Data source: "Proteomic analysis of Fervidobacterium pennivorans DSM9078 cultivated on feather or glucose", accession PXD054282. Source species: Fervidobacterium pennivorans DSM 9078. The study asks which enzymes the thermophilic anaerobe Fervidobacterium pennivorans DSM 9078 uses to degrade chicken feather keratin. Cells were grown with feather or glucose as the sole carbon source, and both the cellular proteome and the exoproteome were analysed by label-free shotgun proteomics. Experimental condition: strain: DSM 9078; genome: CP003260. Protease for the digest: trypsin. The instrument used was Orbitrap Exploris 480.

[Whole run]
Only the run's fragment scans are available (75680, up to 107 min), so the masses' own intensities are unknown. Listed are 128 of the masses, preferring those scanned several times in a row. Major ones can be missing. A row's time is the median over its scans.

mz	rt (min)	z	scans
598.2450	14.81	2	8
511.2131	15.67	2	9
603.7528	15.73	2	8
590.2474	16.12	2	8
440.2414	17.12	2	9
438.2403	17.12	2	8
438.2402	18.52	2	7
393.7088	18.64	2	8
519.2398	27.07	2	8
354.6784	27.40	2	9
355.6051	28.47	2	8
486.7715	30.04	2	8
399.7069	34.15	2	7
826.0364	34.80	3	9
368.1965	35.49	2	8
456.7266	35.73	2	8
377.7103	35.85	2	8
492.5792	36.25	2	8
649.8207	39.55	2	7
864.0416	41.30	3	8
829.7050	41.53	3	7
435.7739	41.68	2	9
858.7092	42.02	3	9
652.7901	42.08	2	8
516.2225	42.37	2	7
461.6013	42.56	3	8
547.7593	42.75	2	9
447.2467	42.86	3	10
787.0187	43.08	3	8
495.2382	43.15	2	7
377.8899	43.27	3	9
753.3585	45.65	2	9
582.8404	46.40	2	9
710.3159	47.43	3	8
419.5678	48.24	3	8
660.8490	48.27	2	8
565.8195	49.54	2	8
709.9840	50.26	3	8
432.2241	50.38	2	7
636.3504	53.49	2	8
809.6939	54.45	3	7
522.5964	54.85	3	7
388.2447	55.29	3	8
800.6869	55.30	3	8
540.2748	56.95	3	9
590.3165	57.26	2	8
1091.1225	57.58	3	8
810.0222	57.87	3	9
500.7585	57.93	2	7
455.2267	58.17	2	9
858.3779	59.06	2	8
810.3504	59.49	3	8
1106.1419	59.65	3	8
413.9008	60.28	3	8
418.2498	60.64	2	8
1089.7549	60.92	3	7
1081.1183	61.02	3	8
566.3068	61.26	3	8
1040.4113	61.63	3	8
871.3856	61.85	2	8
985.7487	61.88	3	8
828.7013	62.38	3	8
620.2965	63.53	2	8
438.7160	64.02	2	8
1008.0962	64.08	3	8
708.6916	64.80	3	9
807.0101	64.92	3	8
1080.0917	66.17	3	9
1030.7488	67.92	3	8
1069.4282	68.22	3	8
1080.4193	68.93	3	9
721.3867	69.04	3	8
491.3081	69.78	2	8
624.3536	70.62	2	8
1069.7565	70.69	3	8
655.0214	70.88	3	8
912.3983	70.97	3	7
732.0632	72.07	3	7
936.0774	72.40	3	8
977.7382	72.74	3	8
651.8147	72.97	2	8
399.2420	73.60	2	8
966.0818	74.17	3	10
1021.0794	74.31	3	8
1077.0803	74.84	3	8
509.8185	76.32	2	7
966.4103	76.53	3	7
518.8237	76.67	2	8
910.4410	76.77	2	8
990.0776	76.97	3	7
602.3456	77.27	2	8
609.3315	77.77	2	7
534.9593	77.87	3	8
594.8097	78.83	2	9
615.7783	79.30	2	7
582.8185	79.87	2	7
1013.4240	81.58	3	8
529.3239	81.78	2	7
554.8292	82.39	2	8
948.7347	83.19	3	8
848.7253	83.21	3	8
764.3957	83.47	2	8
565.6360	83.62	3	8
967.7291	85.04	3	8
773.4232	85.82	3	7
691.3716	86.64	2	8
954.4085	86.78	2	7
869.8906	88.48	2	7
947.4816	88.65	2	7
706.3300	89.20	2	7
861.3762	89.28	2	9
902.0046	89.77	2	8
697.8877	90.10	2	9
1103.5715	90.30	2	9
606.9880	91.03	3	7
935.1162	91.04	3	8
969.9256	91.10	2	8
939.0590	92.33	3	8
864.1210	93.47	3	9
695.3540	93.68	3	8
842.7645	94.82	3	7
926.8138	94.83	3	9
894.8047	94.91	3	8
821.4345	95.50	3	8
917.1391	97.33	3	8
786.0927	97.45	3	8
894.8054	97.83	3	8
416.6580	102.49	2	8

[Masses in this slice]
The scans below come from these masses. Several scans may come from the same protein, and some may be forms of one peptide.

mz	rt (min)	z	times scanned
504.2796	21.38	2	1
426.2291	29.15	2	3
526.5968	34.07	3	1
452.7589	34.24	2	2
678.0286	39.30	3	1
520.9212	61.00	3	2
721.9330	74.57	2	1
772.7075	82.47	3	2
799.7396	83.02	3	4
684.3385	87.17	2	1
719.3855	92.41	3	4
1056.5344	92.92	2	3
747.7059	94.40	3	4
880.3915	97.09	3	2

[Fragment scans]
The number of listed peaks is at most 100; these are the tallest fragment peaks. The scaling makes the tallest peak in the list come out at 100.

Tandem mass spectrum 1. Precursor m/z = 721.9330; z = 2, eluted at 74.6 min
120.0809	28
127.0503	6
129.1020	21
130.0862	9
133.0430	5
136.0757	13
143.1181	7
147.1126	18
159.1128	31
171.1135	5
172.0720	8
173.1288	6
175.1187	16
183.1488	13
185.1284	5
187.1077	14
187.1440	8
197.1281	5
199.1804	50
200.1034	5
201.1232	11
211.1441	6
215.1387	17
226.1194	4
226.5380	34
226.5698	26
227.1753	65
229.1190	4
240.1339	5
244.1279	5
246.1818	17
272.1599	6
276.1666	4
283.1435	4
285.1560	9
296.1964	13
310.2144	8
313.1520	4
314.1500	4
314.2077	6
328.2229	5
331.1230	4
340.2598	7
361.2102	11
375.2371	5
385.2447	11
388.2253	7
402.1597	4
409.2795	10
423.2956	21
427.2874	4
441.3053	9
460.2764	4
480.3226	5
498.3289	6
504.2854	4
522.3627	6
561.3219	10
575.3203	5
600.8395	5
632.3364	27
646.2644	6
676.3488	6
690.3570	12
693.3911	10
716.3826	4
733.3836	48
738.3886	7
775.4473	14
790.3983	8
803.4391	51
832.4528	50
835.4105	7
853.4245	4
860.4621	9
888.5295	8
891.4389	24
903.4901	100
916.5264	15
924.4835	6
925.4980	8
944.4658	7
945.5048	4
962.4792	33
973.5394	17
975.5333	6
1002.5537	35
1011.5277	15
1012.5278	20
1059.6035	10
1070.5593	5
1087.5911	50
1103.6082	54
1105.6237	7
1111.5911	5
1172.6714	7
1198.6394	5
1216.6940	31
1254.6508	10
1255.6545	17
Annotation: 175.1187 y1, 199.1804 a2, 227.1753 b2, 272.1599 internal TVA, 276.1666 y2, 296.1964 internal ITV-18, 310.2144 internal IIT-18, 314.2077 internal ITV, 328.2229 internal IIT, 340.2598 b3, 375.2371 y3, 385.2447 internal ITVA, 423.2956 b4-18, 441.3053 b4, 522.3627 b5-18, 575.3203 y5, 632.3364 y6, 733.3836 y7, 832.4528 y8, 903.4901 y9, 1002.5537 y10, 1103.6082 y11, 1216.6940 y12
Putative IDs:
1) LIITVAVTGAEVTR, 99%
Likely also present: ISRFEGLIGNIATNDTVDVK/3 at m/z 721.39, with 147.1126 y1, 201.1232 b2, 246.1818 y2, 361.2102 y3, 460.2764 y4, 561.3219 y5, 676.3488 y6, 690.3570 b6, 790.3983 y7, 803.4391 b7, 891.4389 y8, 916.5264 b8, 962.4792 y9, 1087.5911 b10

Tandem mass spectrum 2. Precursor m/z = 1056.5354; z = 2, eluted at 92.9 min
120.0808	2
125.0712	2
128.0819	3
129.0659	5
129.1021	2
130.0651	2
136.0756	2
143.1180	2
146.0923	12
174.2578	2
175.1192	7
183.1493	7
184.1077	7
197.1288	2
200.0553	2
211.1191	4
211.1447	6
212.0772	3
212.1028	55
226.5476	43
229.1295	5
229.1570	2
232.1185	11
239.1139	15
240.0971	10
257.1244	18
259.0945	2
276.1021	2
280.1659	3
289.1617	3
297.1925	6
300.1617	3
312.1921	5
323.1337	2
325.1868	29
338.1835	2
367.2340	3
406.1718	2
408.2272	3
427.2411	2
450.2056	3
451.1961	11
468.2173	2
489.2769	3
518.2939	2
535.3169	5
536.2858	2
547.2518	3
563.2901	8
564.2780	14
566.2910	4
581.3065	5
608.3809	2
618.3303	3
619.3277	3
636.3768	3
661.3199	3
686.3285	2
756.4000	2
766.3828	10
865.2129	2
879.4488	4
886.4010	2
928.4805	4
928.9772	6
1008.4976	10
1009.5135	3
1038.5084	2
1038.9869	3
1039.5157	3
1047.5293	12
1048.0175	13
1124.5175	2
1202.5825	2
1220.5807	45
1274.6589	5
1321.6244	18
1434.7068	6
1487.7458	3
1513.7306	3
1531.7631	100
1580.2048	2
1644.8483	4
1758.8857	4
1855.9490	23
Annotation: 136.0756 immonium Y, 175.1192 y1, 183.1493 internal LP-28, 184.1077 internal PN-28, 211.1447 internal LP, 212.1028 internal PN, 229.1295 a2, 239.1139 b2-18, 240.0971 b2-17, 257.1244 b2, 259.0945 internal EE, 312.1921 internal PIT, 325.1868 internal PNL, 338.1835 y2, 450.2056 b4-18, 451.1961 b4-17, 468.2173 b4, 563.2901 b5-18, 564.2780 b5-17, 566.2910 y4, 581.3065 b5, 661.3199 y11(2+), 766.3828 y6, 879.4488 y7, 928.4805 y16(2+), 928.9772 y16(2+) iso1, 1008.4976 y8, 1047.5293 precursor-18(2+), 1048.0175 precursor-17(2+), 1202.5825 y10-18, 1220.5807 y10, 1321.6244 y11, 1434.7068 y12, 1513.7306 y13-18, 1531.7631 y13, 1644.8483 y14, 1758.8857 y15, 1855.9490 y16
Putative IDs:
1) QQPNLPITPDEIAEEVYR, 99%

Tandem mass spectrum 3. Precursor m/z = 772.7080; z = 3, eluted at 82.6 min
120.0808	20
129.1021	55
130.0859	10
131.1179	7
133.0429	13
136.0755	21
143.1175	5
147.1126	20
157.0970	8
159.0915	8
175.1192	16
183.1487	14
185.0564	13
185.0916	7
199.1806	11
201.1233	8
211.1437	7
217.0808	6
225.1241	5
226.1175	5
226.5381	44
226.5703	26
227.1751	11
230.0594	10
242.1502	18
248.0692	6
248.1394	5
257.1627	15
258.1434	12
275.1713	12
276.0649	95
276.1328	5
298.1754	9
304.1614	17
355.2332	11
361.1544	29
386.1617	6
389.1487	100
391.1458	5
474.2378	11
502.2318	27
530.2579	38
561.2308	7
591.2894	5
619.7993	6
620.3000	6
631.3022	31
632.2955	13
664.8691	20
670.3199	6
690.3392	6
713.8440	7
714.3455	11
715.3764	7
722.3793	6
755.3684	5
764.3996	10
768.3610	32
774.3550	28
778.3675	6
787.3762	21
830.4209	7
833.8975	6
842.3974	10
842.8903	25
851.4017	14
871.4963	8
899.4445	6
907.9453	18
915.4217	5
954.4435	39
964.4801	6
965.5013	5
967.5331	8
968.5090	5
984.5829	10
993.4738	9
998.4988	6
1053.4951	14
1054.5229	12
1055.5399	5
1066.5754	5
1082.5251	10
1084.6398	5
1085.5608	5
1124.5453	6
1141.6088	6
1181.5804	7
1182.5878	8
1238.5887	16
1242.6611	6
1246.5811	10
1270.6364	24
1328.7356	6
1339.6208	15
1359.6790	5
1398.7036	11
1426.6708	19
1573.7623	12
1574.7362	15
Annotation: 120.0808 immonium F, 133.0429 a1, 159.0915 immonium W, 175.1192 y1, 199.1806 internal II-28, 227.1751 internal II, 242.1502 internal IQ, 248.0692 a2, 248.1394 internal QF-28, 276.0649 b2, 276.1328 internal QF, 304.1614 y2, 355.2332 internal IIQ, 361.1544 a3, 389.1487 b3, 474.2378 a4, 502.2318 b4, 530.2579 y4, 591.2894 y10(2+), 619.7993 y11(2+), 620.3000 y11(2+) iso1, 631.3022 y5, 670.3199 y12(2+), 713.8440 y13(2+), 714.3455 y13(2+) iso1, 768.3610 y6, 778.3675 y14-18(2+), 787.3762 y14(2+), 842.3974 y15-18(2+), 842.8903 y15-17(2+), 851.4017 y15(2+), 907.9453 y16(2+), 954.4435 y7, 964.4801 y17(2+), 1124.5453 y9, 1181.5804 y10, 1182.5878 y10 iso1, 1238.5887 y11, 1246.5811 b12-17, 1339.6208 y12, 1426.6708 y13
Putative IDs:
1) C[Carbamidomethyl]DIIIQFSTGGAVWHTPEER, 99%

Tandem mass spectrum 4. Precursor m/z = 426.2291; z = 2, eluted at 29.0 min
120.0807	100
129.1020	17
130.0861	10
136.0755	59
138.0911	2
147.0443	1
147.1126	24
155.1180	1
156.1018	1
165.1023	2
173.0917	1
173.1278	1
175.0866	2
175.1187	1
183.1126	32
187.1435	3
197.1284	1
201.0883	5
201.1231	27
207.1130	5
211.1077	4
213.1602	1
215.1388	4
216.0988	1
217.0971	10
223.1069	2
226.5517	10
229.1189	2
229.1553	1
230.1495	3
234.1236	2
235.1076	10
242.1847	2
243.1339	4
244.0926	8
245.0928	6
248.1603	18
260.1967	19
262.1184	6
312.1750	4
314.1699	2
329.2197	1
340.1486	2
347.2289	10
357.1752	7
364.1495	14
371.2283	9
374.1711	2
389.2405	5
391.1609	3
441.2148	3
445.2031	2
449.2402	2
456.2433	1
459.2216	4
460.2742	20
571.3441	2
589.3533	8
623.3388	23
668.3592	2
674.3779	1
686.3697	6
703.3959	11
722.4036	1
Annotation: 129.1020 y1-18, 130.0861 y1-17, 136.0755 immonium Y, 147.1126 y1, 201.1231 a2, 211.1077 b2-18, 229.1189 b2, 242.1847 y2-18, 260.1967 y2, 312.1750 y5(2+), 314.1699 internal AEI, 364.1495 internal YAE, 371.2283 y3-18, 374.1711 b3-18, 389.2405 y3, 445.2031 b4-18, 460.2742 y4, 623.3388 y5, 722.4036 y6
Putative IDs:
1) EVYAEIK, 99%

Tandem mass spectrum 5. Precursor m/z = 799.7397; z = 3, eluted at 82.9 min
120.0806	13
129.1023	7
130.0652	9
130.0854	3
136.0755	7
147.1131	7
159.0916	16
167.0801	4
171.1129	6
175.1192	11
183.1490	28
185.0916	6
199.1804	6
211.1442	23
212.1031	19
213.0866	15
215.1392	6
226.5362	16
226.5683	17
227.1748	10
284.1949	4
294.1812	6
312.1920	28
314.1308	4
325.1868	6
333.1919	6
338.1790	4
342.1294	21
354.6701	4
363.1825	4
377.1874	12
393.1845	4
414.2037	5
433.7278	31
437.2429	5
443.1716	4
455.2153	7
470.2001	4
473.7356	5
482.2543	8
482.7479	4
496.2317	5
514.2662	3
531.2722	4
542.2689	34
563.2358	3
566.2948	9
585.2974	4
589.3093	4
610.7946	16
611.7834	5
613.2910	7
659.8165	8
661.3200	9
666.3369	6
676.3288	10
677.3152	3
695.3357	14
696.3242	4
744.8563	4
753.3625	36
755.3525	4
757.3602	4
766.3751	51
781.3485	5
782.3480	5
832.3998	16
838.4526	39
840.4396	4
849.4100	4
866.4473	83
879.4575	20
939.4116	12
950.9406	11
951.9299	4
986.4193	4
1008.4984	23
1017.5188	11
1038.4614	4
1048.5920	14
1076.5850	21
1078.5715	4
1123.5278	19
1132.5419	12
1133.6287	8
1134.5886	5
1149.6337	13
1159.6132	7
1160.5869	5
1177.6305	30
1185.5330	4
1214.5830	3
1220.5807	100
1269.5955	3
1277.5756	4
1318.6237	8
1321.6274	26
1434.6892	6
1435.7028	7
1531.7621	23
Against scan 2, the neutral mass is about 285.14 Da heavier. The peaks in common include that scan's y4, y6, y7, y8, y10, y11, y11(2+) and y13. Shifted by that mass: that scan's b2 to 542.2689 (b4 here), b4 to 753.3625 (b6 here), b5 to 866.4473 (b7 here).
Annotation: 136.0755 immonium Y, 175.1192 y1, 183.1490 internal LP-28, 185.0916 internal PD-28, 211.1442 internal LP, 212.1031 internal PN, 213.0866 internal PD, 215.1392 internal IT, 294.1812 internal PIT-18, 312.1920 internal PIT, 325.1868 internal PNL, 338.1790 y2, 342.1294 internal PDE, 377.1874 b6(2+), 433.7278 b7(2+), 455.2153 internal PDEI, 473.7356 b8-17(2+), 482.2543 b8(2+), 542.2689 b4, 566.2948 y4, 610.7946 y10(2+), 661.3200 y11(2+), 695.3357 y5, 753.3625 b6, 766.3751 y6, 838.4526 a7, 866.4473 b7, 879.4575 y7, 1008.4984 y8, 1048.5920 a9, 1076.5850 b9, 1123.5278 y9, 1149.6337 a10, 1159.6132 b10-18, 1177.6305 b10, 1220.5807 y10, 1321.6274 y11, 1531.7621 y13
Putative IDs:
1) REQQPNLPITPDEIAEEVYR, 99%

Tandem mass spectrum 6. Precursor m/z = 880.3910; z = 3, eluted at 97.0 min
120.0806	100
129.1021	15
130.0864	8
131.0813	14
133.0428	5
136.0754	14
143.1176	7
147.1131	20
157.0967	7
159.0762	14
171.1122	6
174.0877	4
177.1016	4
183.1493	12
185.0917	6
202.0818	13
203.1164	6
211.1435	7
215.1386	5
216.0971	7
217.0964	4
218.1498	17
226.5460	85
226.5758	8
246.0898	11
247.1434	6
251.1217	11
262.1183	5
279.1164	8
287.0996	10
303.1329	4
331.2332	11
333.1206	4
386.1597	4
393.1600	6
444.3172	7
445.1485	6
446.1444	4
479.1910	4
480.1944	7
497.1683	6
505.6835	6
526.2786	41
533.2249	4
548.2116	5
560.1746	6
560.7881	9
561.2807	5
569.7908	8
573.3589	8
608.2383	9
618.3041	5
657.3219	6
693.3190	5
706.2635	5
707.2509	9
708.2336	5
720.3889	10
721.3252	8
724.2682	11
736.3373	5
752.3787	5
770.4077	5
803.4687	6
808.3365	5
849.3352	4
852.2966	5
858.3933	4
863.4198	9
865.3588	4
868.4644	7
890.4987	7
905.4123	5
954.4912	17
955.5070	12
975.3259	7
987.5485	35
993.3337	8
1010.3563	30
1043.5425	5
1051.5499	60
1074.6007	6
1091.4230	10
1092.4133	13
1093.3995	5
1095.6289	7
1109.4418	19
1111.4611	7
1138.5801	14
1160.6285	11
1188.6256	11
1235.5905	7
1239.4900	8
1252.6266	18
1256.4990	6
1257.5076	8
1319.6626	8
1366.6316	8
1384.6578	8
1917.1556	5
Annotation: 120.0806 immonium F, 129.1021 y1-18, 130.0864 y1-17, 131.0813 a2, 133.0428 immonium C(cam), 147.1131 y1, 157.0967 internal SP-28, 159.0762 b2, 174.0877 internal NS-28, 185.0917 internal SP, 202.0818 internal NS, 216.0971 b3, 218.1498 y2, 246.0898 internal MN, 247.1434 internal VF, 251.1217 internal FM-28, 262.1183 internal NF, 279.1164 internal FM, 287.0996 internal GND, 303.1329 b4, 331.2332 y3, 333.1206 internal MNS, 393.1600 internal FMN, 444.3172 y4, 445.1485 b5-18, 526.2786 y9(2+), 560.1746 b6-17, 560.7881 y10-18(2+), 561.2807 y10-17(2+), 569.7908 y10(2+), 573.3589 y5, 608.2383 internal PSFM[Oxidation]E, 618.3041 y11-17(2+), 706.2635 b7-18, 707.2509 b7-17, 720.3889 y6, 721.3252 internal PSFM[Oxidation]EL, 724.2682 b7, 803.4687 y7-64, 890.4987 y8-64, 954.4912 y8, 987.5485 y9-64, 993.3337 b10-17, 1010.3563 b10, 1051.5499 y9, 1091.4230 b11-18, 1092.4133 b11-17, 1109.4418 b11, 1138.5801 y10, 1188.6256 y11-64, 1235.5905 y11-17, 1252.6266 y11, 1256.4990 b12, 1257.5076 b12 iso1, 1319.6626 y12-64, 1366.6316 y12-17
Putative IDs:
1) SAGSC[Carbamidomethyl]NFGNDVFMNSPSFM[Oxidation]ELLAK, 99%

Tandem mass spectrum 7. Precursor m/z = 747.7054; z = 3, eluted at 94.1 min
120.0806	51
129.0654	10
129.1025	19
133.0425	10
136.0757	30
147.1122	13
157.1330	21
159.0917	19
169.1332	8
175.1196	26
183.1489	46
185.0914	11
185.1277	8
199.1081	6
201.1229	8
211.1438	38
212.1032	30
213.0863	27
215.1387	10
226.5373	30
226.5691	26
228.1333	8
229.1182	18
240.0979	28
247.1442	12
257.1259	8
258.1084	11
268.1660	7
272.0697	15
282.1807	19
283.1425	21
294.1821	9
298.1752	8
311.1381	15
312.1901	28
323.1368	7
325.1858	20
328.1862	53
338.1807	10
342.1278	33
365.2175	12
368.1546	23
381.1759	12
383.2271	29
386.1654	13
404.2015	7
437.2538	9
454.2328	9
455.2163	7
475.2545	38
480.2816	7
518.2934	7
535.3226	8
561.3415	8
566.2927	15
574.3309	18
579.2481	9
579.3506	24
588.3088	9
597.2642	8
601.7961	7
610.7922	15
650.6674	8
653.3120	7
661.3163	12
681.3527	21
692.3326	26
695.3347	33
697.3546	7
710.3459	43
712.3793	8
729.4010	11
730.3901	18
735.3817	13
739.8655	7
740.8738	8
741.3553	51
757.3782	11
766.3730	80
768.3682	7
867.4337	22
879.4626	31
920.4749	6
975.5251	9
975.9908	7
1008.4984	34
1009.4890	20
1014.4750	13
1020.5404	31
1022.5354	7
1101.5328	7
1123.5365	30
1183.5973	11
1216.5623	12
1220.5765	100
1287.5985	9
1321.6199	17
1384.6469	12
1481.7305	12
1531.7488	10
Relative to scan 2, the neutral mass is about 129.04 Da heavier. Recurring here: scan 2's y4, y6, y7, y8, y10, y11, y11(2+) and y13. Moved by the same mass: that scan's b2 to 386.1654 (b3 here), b4 to 597.2642 (b5 here), b5 to 710.3459 (b6 here).
Annotation: 136.0757 immonium Y, 175.1196 y1, 240.0979 b2-18, 258.1084 b2, 294.1821 internal PIT-18, 312.1901 internal PIT, 325.1858 internal PNL, 338.1807 y2, 342.1278 internal PDE, 368.1546 b3-18, 386.1654 b3, 437.2538 y3, 455.2163 internal PDEI, 535.3226 internal PNLPI, 566.2927 y4, 579.2481 b5-18, 597.2642 b5, 601.7961 y10-18(2+), 610.7922 y10(2+), 653.3120 internal PITPDE, 661.3163 y11(2+), 692.3326 b6-18, 695.3347 y5, 710.3459 b6, 757.3782 y13-18(2+), 766.3730 y6, 879.4626 y7, 920.4749 b8, 1008.4984 y8, 1123.5365 y9, 1216.5623 b11-17, 1220.5765 y10, 1321.6199 y11, 1531.7488 y13
Putative IDs:
1) EQQPNLPITPDEIAEEVYR, 99%

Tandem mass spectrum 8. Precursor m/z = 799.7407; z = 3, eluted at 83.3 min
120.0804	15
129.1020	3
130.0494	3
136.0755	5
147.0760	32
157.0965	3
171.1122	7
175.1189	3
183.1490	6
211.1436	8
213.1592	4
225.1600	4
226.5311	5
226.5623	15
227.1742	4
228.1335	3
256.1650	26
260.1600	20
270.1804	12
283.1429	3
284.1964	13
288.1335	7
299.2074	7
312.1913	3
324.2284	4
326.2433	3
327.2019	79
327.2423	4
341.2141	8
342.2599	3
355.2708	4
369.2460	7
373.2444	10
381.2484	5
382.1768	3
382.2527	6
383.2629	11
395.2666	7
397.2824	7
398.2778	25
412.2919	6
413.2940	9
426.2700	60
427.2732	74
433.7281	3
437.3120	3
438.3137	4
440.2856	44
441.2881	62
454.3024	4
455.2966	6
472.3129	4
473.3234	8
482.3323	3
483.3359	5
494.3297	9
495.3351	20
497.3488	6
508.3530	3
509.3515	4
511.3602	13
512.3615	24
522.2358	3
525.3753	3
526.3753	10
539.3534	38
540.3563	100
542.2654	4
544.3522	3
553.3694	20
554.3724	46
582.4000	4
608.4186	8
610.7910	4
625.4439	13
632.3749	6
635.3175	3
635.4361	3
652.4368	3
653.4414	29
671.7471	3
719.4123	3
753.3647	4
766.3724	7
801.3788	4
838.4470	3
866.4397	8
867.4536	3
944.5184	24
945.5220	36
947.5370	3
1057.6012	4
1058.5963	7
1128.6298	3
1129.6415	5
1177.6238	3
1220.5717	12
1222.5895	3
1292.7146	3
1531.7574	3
Same neutral mass and time as scan 5, whose b6, b7, b7(2+), b10, y6, y10, y10(2+) and y13 recur. So it is probably the same peptide, though this scan can't settle it alone.
Annotation: none made
Putative IDs: none found

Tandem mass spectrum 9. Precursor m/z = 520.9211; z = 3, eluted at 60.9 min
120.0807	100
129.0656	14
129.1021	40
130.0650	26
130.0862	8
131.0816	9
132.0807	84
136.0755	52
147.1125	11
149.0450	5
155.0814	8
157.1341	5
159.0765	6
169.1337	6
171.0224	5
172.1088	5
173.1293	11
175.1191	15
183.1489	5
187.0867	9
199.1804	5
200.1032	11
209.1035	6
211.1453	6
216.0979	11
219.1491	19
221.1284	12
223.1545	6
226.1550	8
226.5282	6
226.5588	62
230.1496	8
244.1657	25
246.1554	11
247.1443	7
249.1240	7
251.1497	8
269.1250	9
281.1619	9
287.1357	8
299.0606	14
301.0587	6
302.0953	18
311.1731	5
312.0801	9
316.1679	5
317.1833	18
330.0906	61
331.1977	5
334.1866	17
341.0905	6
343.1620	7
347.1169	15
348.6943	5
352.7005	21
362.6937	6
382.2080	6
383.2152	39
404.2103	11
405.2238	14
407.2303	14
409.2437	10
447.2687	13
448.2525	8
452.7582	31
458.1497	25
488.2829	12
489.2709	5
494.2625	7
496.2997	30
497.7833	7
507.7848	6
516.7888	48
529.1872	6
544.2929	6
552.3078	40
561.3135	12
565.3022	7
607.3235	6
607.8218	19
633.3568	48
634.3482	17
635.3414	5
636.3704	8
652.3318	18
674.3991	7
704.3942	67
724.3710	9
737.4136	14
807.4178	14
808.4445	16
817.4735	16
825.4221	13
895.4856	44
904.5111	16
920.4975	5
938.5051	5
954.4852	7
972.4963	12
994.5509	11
Annotation: 175.1191 y1, 200.1032 internal AGA, 216.0979 internal GAS, 246.1554 y2, 287.1357 internal AGAS, 302.0953 a2, 312.0801 b2-18, 317.1833 y5(2+), 330.0906 b2, 352.7005 y6(2+), 383.2152 y3, 409.2437 y7(2+), 452.7582 y8(2+), 458.1497 b3, 488.2829 y9(2+), 496.2997 y4, 507.7848 y10-18(2+), 516.7888 y10(2+), 529.1872 b4, 552.3078 y11(2+), 607.8218 y12-17(2+), 633.3568 y5, 704.3942 y6, 817.4735 y7, 904.5111 y8
Putative IDs:
1) C[Pyro-carbamidomethyl]WQAGASIAHIHAR, 75%

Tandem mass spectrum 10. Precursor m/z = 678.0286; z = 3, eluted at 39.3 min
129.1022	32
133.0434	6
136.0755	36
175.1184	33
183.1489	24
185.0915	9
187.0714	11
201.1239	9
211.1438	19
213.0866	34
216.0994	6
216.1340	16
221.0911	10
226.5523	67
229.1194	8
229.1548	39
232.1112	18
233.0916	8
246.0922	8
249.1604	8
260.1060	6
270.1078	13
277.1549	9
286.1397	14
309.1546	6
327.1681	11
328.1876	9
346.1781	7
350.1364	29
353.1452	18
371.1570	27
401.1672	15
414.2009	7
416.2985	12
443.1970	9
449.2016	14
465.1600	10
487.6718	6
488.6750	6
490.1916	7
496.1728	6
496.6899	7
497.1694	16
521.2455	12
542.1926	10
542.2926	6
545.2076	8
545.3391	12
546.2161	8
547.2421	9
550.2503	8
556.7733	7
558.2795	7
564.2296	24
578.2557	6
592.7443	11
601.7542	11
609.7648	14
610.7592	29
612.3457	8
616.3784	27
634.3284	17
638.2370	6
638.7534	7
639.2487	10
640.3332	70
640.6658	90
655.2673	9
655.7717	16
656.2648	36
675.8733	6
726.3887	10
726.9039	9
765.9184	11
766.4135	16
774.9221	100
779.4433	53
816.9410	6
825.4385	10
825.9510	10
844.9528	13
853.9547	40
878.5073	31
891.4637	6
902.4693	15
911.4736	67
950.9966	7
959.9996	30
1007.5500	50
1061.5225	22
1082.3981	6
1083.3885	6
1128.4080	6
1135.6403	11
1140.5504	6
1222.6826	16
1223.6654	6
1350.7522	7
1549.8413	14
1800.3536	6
Annotation: 136.0755 immonium Y, 175.1184 y1, 183.1489 a2, 211.1438 b2, 270.1078 internal PDG, 309.1546 internal PTQ-18, 327.1681 internal PTQ, 371.1570 internal PDGT, 414.2009 internal PTQS, 416.2985 y3, 542.2926 internal PTQSK, 545.3391 y4, 616.3784 y5, 640.3332 y17(3+), 640.6658 y17(3+) iso1, 675.8733 y11(2+), 726.3887 y12(2+), 765.9184 y13-18(2+), 766.4135 y13-17(2+), 774.9221 y13(2+), 779.4433 y6, 816.9410 y14-17(2+), 825.4385 y14(2+), 844.9528 y15-18(2+), 853.9547 y15(2+), 878.5073 y7, 902.4693 y16-18(2+), 911.4736 y16(2+), 950.9966 y17-18(2+), 959.9996 y17(2+), 1007.5500 y8, 1135.6403 y9, 1222.6826 y10, 1350.7522 y11
Putative IDs:
1) LPDGTPTQSKEVYAEIKR, 99%

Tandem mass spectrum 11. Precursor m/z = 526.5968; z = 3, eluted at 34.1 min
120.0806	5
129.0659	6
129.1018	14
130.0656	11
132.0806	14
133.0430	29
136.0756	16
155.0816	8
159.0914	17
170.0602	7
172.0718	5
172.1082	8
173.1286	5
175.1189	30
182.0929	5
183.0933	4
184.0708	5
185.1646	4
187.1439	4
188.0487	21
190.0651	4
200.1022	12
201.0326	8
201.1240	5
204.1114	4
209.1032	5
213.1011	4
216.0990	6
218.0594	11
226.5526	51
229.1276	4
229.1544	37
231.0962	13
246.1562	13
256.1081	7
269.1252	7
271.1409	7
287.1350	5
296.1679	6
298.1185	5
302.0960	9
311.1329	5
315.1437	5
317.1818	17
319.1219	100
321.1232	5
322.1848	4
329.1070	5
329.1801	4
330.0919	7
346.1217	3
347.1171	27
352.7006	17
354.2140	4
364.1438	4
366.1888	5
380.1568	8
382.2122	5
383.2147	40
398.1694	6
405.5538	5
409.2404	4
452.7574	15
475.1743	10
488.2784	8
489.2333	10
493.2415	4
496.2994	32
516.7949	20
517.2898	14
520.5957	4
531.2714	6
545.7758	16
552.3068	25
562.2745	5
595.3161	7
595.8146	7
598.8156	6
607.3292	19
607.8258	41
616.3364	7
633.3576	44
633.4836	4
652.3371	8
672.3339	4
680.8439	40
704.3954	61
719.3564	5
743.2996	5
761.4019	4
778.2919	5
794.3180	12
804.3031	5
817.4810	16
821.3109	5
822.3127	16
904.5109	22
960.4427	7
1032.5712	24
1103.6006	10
Annotation: 129.0659 internal AG, 133.0430 a1, 159.0914 immonium W, 172.1082 internal QA-28, 173.1286 internal SI-28, 175.1189 y1, 200.1022 internal QA, 201.1240 internal SI, 209.1032 internal AH, 216.0990 internal GAS, 229.1276 y2-17, 246.1562 y2, 287.1350 internal AGAS, 315.1437 internal WQ, 317.1818 y5(2+), 319.1219 a2, 322.1848 internal IAH, 329.1070 b2-18, 329.1801 internal GASI, 347.1171 b2, 352.7006 y6(2+), 366.1888 y3-17, 383.2147 y3, 409.2404 y7(2+), 452.7574 y8(2+), 475.1743 b3, 488.2784 y9(2+), 496.2994 y4, 520.5957 precursor-18(3+), 552.3068 y11(2+), 607.3292 y12-18(2+), 607.8258 y12-17(2+), 616.3364 y12(2+), 633.3576 y5, 704.3954 y6, 743.2996 b7-18, 817.4810 y7, 904.5109 y8, 1032.5712 y10, 1103.6006 y11
Putative IDs:
1) C[Carbamidomethyl]WQAGASIAHIHAR, 99%

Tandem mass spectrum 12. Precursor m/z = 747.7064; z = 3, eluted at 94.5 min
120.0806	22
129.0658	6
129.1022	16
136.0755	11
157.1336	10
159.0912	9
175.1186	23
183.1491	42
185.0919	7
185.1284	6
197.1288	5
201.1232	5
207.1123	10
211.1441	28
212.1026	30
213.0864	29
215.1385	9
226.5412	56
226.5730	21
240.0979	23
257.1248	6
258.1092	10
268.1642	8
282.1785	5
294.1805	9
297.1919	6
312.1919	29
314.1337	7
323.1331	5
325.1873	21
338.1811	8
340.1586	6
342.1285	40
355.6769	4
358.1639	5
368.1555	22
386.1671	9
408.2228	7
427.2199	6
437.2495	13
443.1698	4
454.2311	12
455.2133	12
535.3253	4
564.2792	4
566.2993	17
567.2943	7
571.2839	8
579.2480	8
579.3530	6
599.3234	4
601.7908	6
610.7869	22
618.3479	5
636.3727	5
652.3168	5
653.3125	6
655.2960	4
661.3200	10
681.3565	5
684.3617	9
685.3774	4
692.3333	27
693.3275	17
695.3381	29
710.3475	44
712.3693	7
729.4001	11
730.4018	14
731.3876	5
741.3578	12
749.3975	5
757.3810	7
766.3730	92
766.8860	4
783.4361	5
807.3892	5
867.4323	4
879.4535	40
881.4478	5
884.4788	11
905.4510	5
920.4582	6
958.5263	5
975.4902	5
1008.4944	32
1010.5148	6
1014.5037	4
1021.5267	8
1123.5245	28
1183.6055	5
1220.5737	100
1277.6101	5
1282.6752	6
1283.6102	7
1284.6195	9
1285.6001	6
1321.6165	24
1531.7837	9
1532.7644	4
The same precursor as scan 7 and at about the same time. The peaks in common include scan 7's y6, y7, y8, y9, y10, y10(2+), y11 and y11(2+).
Annotation: 136.0755 immonium Y, 157.1336 internal IA-28, 175.1186 y1, 183.1491 internal LP-28, 185.0919 internal PD-28, 185.1284 internal IA, 197.1288 internal IT-18, 211.1441 internal LP, 212.1026 internal PN, 213.0864 internal PD, 215.1385 internal IT, 240.0979 b2-18, 257.1248 internal QQ, 258.1092 b2, 294.1805 internal PIT-18, 312.1919 internal PIT, 314.1337 internal TPD, 325.1873 internal PNL, 338.1811 y2, 340.1586 internal QPN, 342.1285 internal PDE, 368.1555 b3-18, 386.1671 b3, 427.2199 internal ITPD, 437.2495 y3, 455.2133 internal PDEI, 535.3253 internal PNLPI, 566.2993 y4, 579.2480 b5-18, 601.7908 y10-18(2+), 610.7869 y10(2+), 636.3727 internal PNLPIT, 652.3168 y11-18(2+), 653.3125 internal PITPDE, 655.2960 internal PDEIAE, 661.3200 y11(2+), 692.3333 b6-18, 693.3275 b6-17, 695.3381 y5, 710.3475 b6, 757.3810 y13-18(2+), 766.3730 y6, 807.3892 b7, 879.4535 y7, 1008.4944 y8, 1021.5267 b9, 1123.5245 y9, 1220.5737 y10, 1321.6165 y11, 1531.7837 y13
Putative IDs:
1) EQQPNLPITPDEIAEEVYR, 99%

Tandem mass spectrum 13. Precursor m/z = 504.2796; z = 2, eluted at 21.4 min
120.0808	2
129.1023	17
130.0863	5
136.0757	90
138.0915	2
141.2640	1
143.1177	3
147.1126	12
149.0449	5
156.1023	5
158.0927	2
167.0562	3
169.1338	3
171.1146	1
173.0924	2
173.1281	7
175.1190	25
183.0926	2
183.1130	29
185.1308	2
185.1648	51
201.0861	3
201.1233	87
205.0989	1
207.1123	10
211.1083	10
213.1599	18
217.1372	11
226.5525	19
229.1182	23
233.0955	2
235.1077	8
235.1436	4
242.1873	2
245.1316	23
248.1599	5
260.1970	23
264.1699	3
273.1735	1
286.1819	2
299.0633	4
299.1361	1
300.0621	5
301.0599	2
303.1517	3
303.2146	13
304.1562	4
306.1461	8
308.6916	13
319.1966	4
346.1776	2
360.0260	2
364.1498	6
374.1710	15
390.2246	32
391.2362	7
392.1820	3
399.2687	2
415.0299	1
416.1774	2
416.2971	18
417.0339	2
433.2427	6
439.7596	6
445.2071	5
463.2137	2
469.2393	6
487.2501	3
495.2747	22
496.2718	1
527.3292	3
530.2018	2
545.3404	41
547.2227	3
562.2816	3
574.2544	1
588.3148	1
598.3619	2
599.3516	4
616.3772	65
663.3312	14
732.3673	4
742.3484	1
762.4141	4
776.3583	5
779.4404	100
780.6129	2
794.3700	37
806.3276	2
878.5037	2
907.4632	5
Relative to scan 4, the neutral mass is about 156.10 Da heavier. Recurring here: that scan's b2. Shifted by that mass: scan 4's y1 to 303.2146 (y2 here), y2 to 416.2971 (y3 here), y3 to 545.3404 (y4 here), y4 to 616.3772 (y5 here), y5 to 779.4404 (y6 here).
Annotation: 136.0757 immonium Y, 158.0927 y1-17, 173.0924 internal AE-28, 175.1190 y1, 201.0861 internal AE, 201.1233 a2, 207.1123 internal YA-28, 211.1083 b2-18, 229.1182 b2, 235.1077 internal YA, 242.1873 internal IK, 264.1699 y4-18(2+), 273.1735 y4(2+), 303.2146 y2, 308.6916 y5(2+), 364.1498 internal YAE, 374.1710 b3-18, 390.2246 y6(2+), 392.1820 b3, 399.2687 y3-17, 416.2971 y3, 439.7596 y7(2+), 445.2071 b4-18, 463.2137 b4, 495.2747 precursor-18(2+), 527.3292 y4-18, 545.3404 y4, 574.2544 b5-18, 598.3619 y5-18, 599.3516 y5-17, 616.3772 y5, 762.4141 y6-17, 779.4404 y6, 878.5037 y7
Putative IDs:
1) EVYAEIKR, 99%
Likely also present: VIMTENATK/2 at m/z 503.77, with 147.1126 y1, 213.1599 b2, 248.1599 y2, 319.1966 y3, 433.2427 y4, 562.2816 y5, 663.3312 y6, 794.3700 y7

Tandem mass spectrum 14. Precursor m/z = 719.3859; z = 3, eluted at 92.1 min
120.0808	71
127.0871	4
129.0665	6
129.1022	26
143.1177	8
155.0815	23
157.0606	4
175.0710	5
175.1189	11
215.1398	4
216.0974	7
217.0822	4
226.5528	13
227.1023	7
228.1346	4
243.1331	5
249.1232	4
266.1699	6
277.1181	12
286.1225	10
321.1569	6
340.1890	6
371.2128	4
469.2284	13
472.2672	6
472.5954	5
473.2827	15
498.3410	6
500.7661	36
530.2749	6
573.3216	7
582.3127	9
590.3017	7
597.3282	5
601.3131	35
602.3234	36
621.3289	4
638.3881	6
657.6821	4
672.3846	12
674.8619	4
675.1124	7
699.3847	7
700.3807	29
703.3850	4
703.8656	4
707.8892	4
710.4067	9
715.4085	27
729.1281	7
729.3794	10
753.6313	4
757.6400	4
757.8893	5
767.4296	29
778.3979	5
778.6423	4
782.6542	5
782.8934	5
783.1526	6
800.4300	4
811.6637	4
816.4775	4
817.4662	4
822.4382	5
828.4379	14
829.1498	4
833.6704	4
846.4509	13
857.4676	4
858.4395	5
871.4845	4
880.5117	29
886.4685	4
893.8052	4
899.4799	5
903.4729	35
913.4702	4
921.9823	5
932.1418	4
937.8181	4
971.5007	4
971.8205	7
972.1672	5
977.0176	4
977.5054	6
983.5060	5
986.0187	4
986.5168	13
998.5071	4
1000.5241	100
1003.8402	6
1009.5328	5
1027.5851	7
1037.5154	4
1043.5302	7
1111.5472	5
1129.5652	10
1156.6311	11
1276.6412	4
Annotation: 120.0808 immonium F, 127.0871 internal PG-28, 143.1177 a2, 155.0815 internal PG, 175.1189 y1, 215.1398 internal EI-28, 227.1023 internal PE, 243.1331 internal EI, 249.1232 internal FE-28, 277.1181 internal FE, 286.1225 internal PGM, 340.1890 internal PEI, 469.2284 internal PEIE, 473.2827 y4, 500.7661 y9(2+), 582.3127 internal PEIEI, 602.3234 y5, 638.3881 b6, 700.3807 y18(3+), 715.4085 y6, 729.3794 internal PEIEIF, 767.4296 b7, 828.4379 y7-18, 846.4509 y7, 880.5117 b8, 903.4729 y8, 983.5060 y9-17, 1000.5241 y9, 1027.5851 b9, 1111.5472 y10-18, 1129.5652 y10, 1156.6311 b10, 1276.6412 y11
Putative IDs:
1) GIKPEIEIFEPGMIENALR, 99%

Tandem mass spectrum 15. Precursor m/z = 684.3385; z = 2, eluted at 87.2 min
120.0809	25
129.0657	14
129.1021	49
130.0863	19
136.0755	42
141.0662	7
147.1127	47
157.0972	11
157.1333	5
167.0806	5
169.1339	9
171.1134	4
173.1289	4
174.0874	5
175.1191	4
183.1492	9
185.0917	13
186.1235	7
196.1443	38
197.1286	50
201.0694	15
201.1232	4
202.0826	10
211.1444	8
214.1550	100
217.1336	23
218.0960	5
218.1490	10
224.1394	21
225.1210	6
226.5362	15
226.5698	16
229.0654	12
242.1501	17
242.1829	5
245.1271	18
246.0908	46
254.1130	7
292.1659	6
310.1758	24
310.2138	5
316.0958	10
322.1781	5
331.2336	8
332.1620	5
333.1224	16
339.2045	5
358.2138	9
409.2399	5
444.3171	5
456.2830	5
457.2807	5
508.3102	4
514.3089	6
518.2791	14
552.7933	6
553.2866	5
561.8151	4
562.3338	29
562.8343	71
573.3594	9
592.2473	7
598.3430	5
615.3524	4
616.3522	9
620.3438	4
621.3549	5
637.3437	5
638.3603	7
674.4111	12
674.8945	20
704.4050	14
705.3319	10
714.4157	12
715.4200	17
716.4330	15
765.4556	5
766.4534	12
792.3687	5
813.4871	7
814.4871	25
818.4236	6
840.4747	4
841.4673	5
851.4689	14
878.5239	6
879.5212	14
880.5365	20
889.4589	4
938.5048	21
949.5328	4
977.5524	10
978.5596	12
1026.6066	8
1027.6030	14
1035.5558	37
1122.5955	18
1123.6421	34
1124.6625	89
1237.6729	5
Compared with scan 6, the neutral mass is about 1271.49 Da lighter. Recurring here: scan 6's y1, y2, y3, y4 and y5.
Annotation: 120.0809 immonium F, 129.1021 y1-18, 130.0863 y1-17, 147.1127 y1, 201.1232 y2-17, 218.0960 a2, 218.1490 y2, 229.0654 b2-17, 246.0908 b2, 316.0958 b3-17, 331.2336 y3, 332.1620 internal PSF, 333.1224 b3, 444.3171 y4, 518.2791 y9(2+), 552.7933 y10-18(2+), 553.2866 y10-17(2+), 573.3594 y5, 592.2473 internal PSFME, 704.4050 y6, 705.3319 internal PSFMEL, 851.4689 y7, 938.5048 y8, 1035.5558 y9, 1122.5955 y10
Putative IDs:
1) MNSPSFMELLAK, 99%

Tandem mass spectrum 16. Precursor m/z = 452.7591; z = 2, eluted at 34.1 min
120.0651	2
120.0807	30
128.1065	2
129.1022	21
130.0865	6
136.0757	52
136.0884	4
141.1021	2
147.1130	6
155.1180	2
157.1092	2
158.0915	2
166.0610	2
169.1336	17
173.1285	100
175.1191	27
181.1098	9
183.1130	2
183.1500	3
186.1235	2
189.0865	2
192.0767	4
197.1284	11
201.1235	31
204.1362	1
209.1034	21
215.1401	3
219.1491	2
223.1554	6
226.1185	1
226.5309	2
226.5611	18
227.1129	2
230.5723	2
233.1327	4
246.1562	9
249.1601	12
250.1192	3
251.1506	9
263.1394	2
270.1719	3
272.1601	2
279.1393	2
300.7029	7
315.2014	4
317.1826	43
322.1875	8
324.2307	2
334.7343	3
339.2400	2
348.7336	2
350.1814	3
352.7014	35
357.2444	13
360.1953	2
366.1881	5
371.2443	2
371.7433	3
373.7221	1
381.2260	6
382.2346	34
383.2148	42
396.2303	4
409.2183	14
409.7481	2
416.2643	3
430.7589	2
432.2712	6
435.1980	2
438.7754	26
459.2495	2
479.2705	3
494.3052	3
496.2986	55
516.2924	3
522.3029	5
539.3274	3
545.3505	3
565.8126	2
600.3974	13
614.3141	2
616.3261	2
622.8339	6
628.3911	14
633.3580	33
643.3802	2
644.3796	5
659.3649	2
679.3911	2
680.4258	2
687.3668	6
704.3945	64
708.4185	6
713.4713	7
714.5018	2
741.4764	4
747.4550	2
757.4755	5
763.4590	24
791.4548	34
Compared with scan 11, the neutral mass is about 673.26 Da lighter. Shared peaks include that scan's y1, y2, y3, y4, y5, y5(2+), y6 and y6(2+).
Annotation: 157.1092 y1-18, 158.0915 y1-17, 173.1285 a2, 175.1191 y1, 181.1098 internal AH-28, 183.1130 b2-18, 201.1235 b2, 209.1034 internal AH, 223.1554 internal HI-28, 246.1562 y2, 251.1506 internal HI, 272.1601 b3, 317.1826 y5(2+), 322.1875 internal IAH, 352.7014 y6(2+), 366.1881 y3-17, 381.2260 a4, 383.2148 y3, 409.2183 b4, 459.2495 internal AHIH, 479.2705 y4-17, 494.3052 a5, 496.2986 y4, 522.3029 b5, 616.3261 y5-17, 633.3580 y5, 659.3649 b6, 687.3668 y6-17, 704.3945 y6
Putative IDs:
1) SIAHIHAR, 99%

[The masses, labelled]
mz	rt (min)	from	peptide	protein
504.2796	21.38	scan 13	EVYAEIKR	3-keto-5-aminohexanoate cleavage protein (H9UAY4)
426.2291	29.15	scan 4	EVYAEIK	3-keto-5-aminohexanoate cleavage protein (H9UAY4)
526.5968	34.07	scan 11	C[Carbamidomethyl]WQAGASIAHIHAR	3-keto-5-aminohexanoate cleavage protein (H9UAY4)
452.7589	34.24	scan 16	SIAHIHAR	3-keto-5-aminohexanoate cleavage protein (H9UAY4)
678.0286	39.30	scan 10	LPDGTPTQSKEVYAEIKR	3-keto-5-aminohexanoate cleavage protein (H9UAY4)
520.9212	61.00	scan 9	C[Pyro-carbamidomethyl]WQAGASIAHIHAR (uncertain)	3-keto-5-aminohexanoate cleavage protein (H9UAY4), if the peptide is right
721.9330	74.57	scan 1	LIITVAVTGAEVTR	3-keto-5-aminohexanoate cleavage protein (H9UAY4)
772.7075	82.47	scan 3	C[Carbamidomethyl]DIIIQFSTGGAVWHTPEER	3-keto-5-aminohexanoate cleavage protein (H9UAY4)
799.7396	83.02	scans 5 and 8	REQQPNLPITPDEIAEEVYR	3-keto-5-aminohexanoate cleavage protein (H9UAY4)
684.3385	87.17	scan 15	MNSPSFMELLAK	3-keto-5-aminohexanoate cleavage protein (H9UAY4)
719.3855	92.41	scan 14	GIKPEIEIFEPGMIENALR	3-keto-5-aminohexanoate cleavage protein (H9UAY4)
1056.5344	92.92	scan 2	QQPNLPITPDEIAEEVYR	3-keto-5-aminohexanoate cleavage protein (H9UAY4)
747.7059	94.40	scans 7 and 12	EQQPNLPITPDEIAEEVYR	3-keto-5-aminohexanoate cleavage protein (H9UAY4)
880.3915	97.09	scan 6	SAGSC[Carbamidomethyl]NFGNDVFMNSPSFM[Oxidation]ELLAK	3-keto-5-aminohexanoate cleavage protein (H9UAY4)

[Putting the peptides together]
- Scans 1, 2, 3, 4, 5, 6, 7, 10, 11, 12, 13, 14, 15 and 16: 13 peptides of 3-keto-5-aminohexanoate cleavage protein (Ferpe_0539, H9UAY4). These scans cover residues 4-68, 74-93, 107-130 and 136-154 of its 272 residues. Scan 9 may belong here too.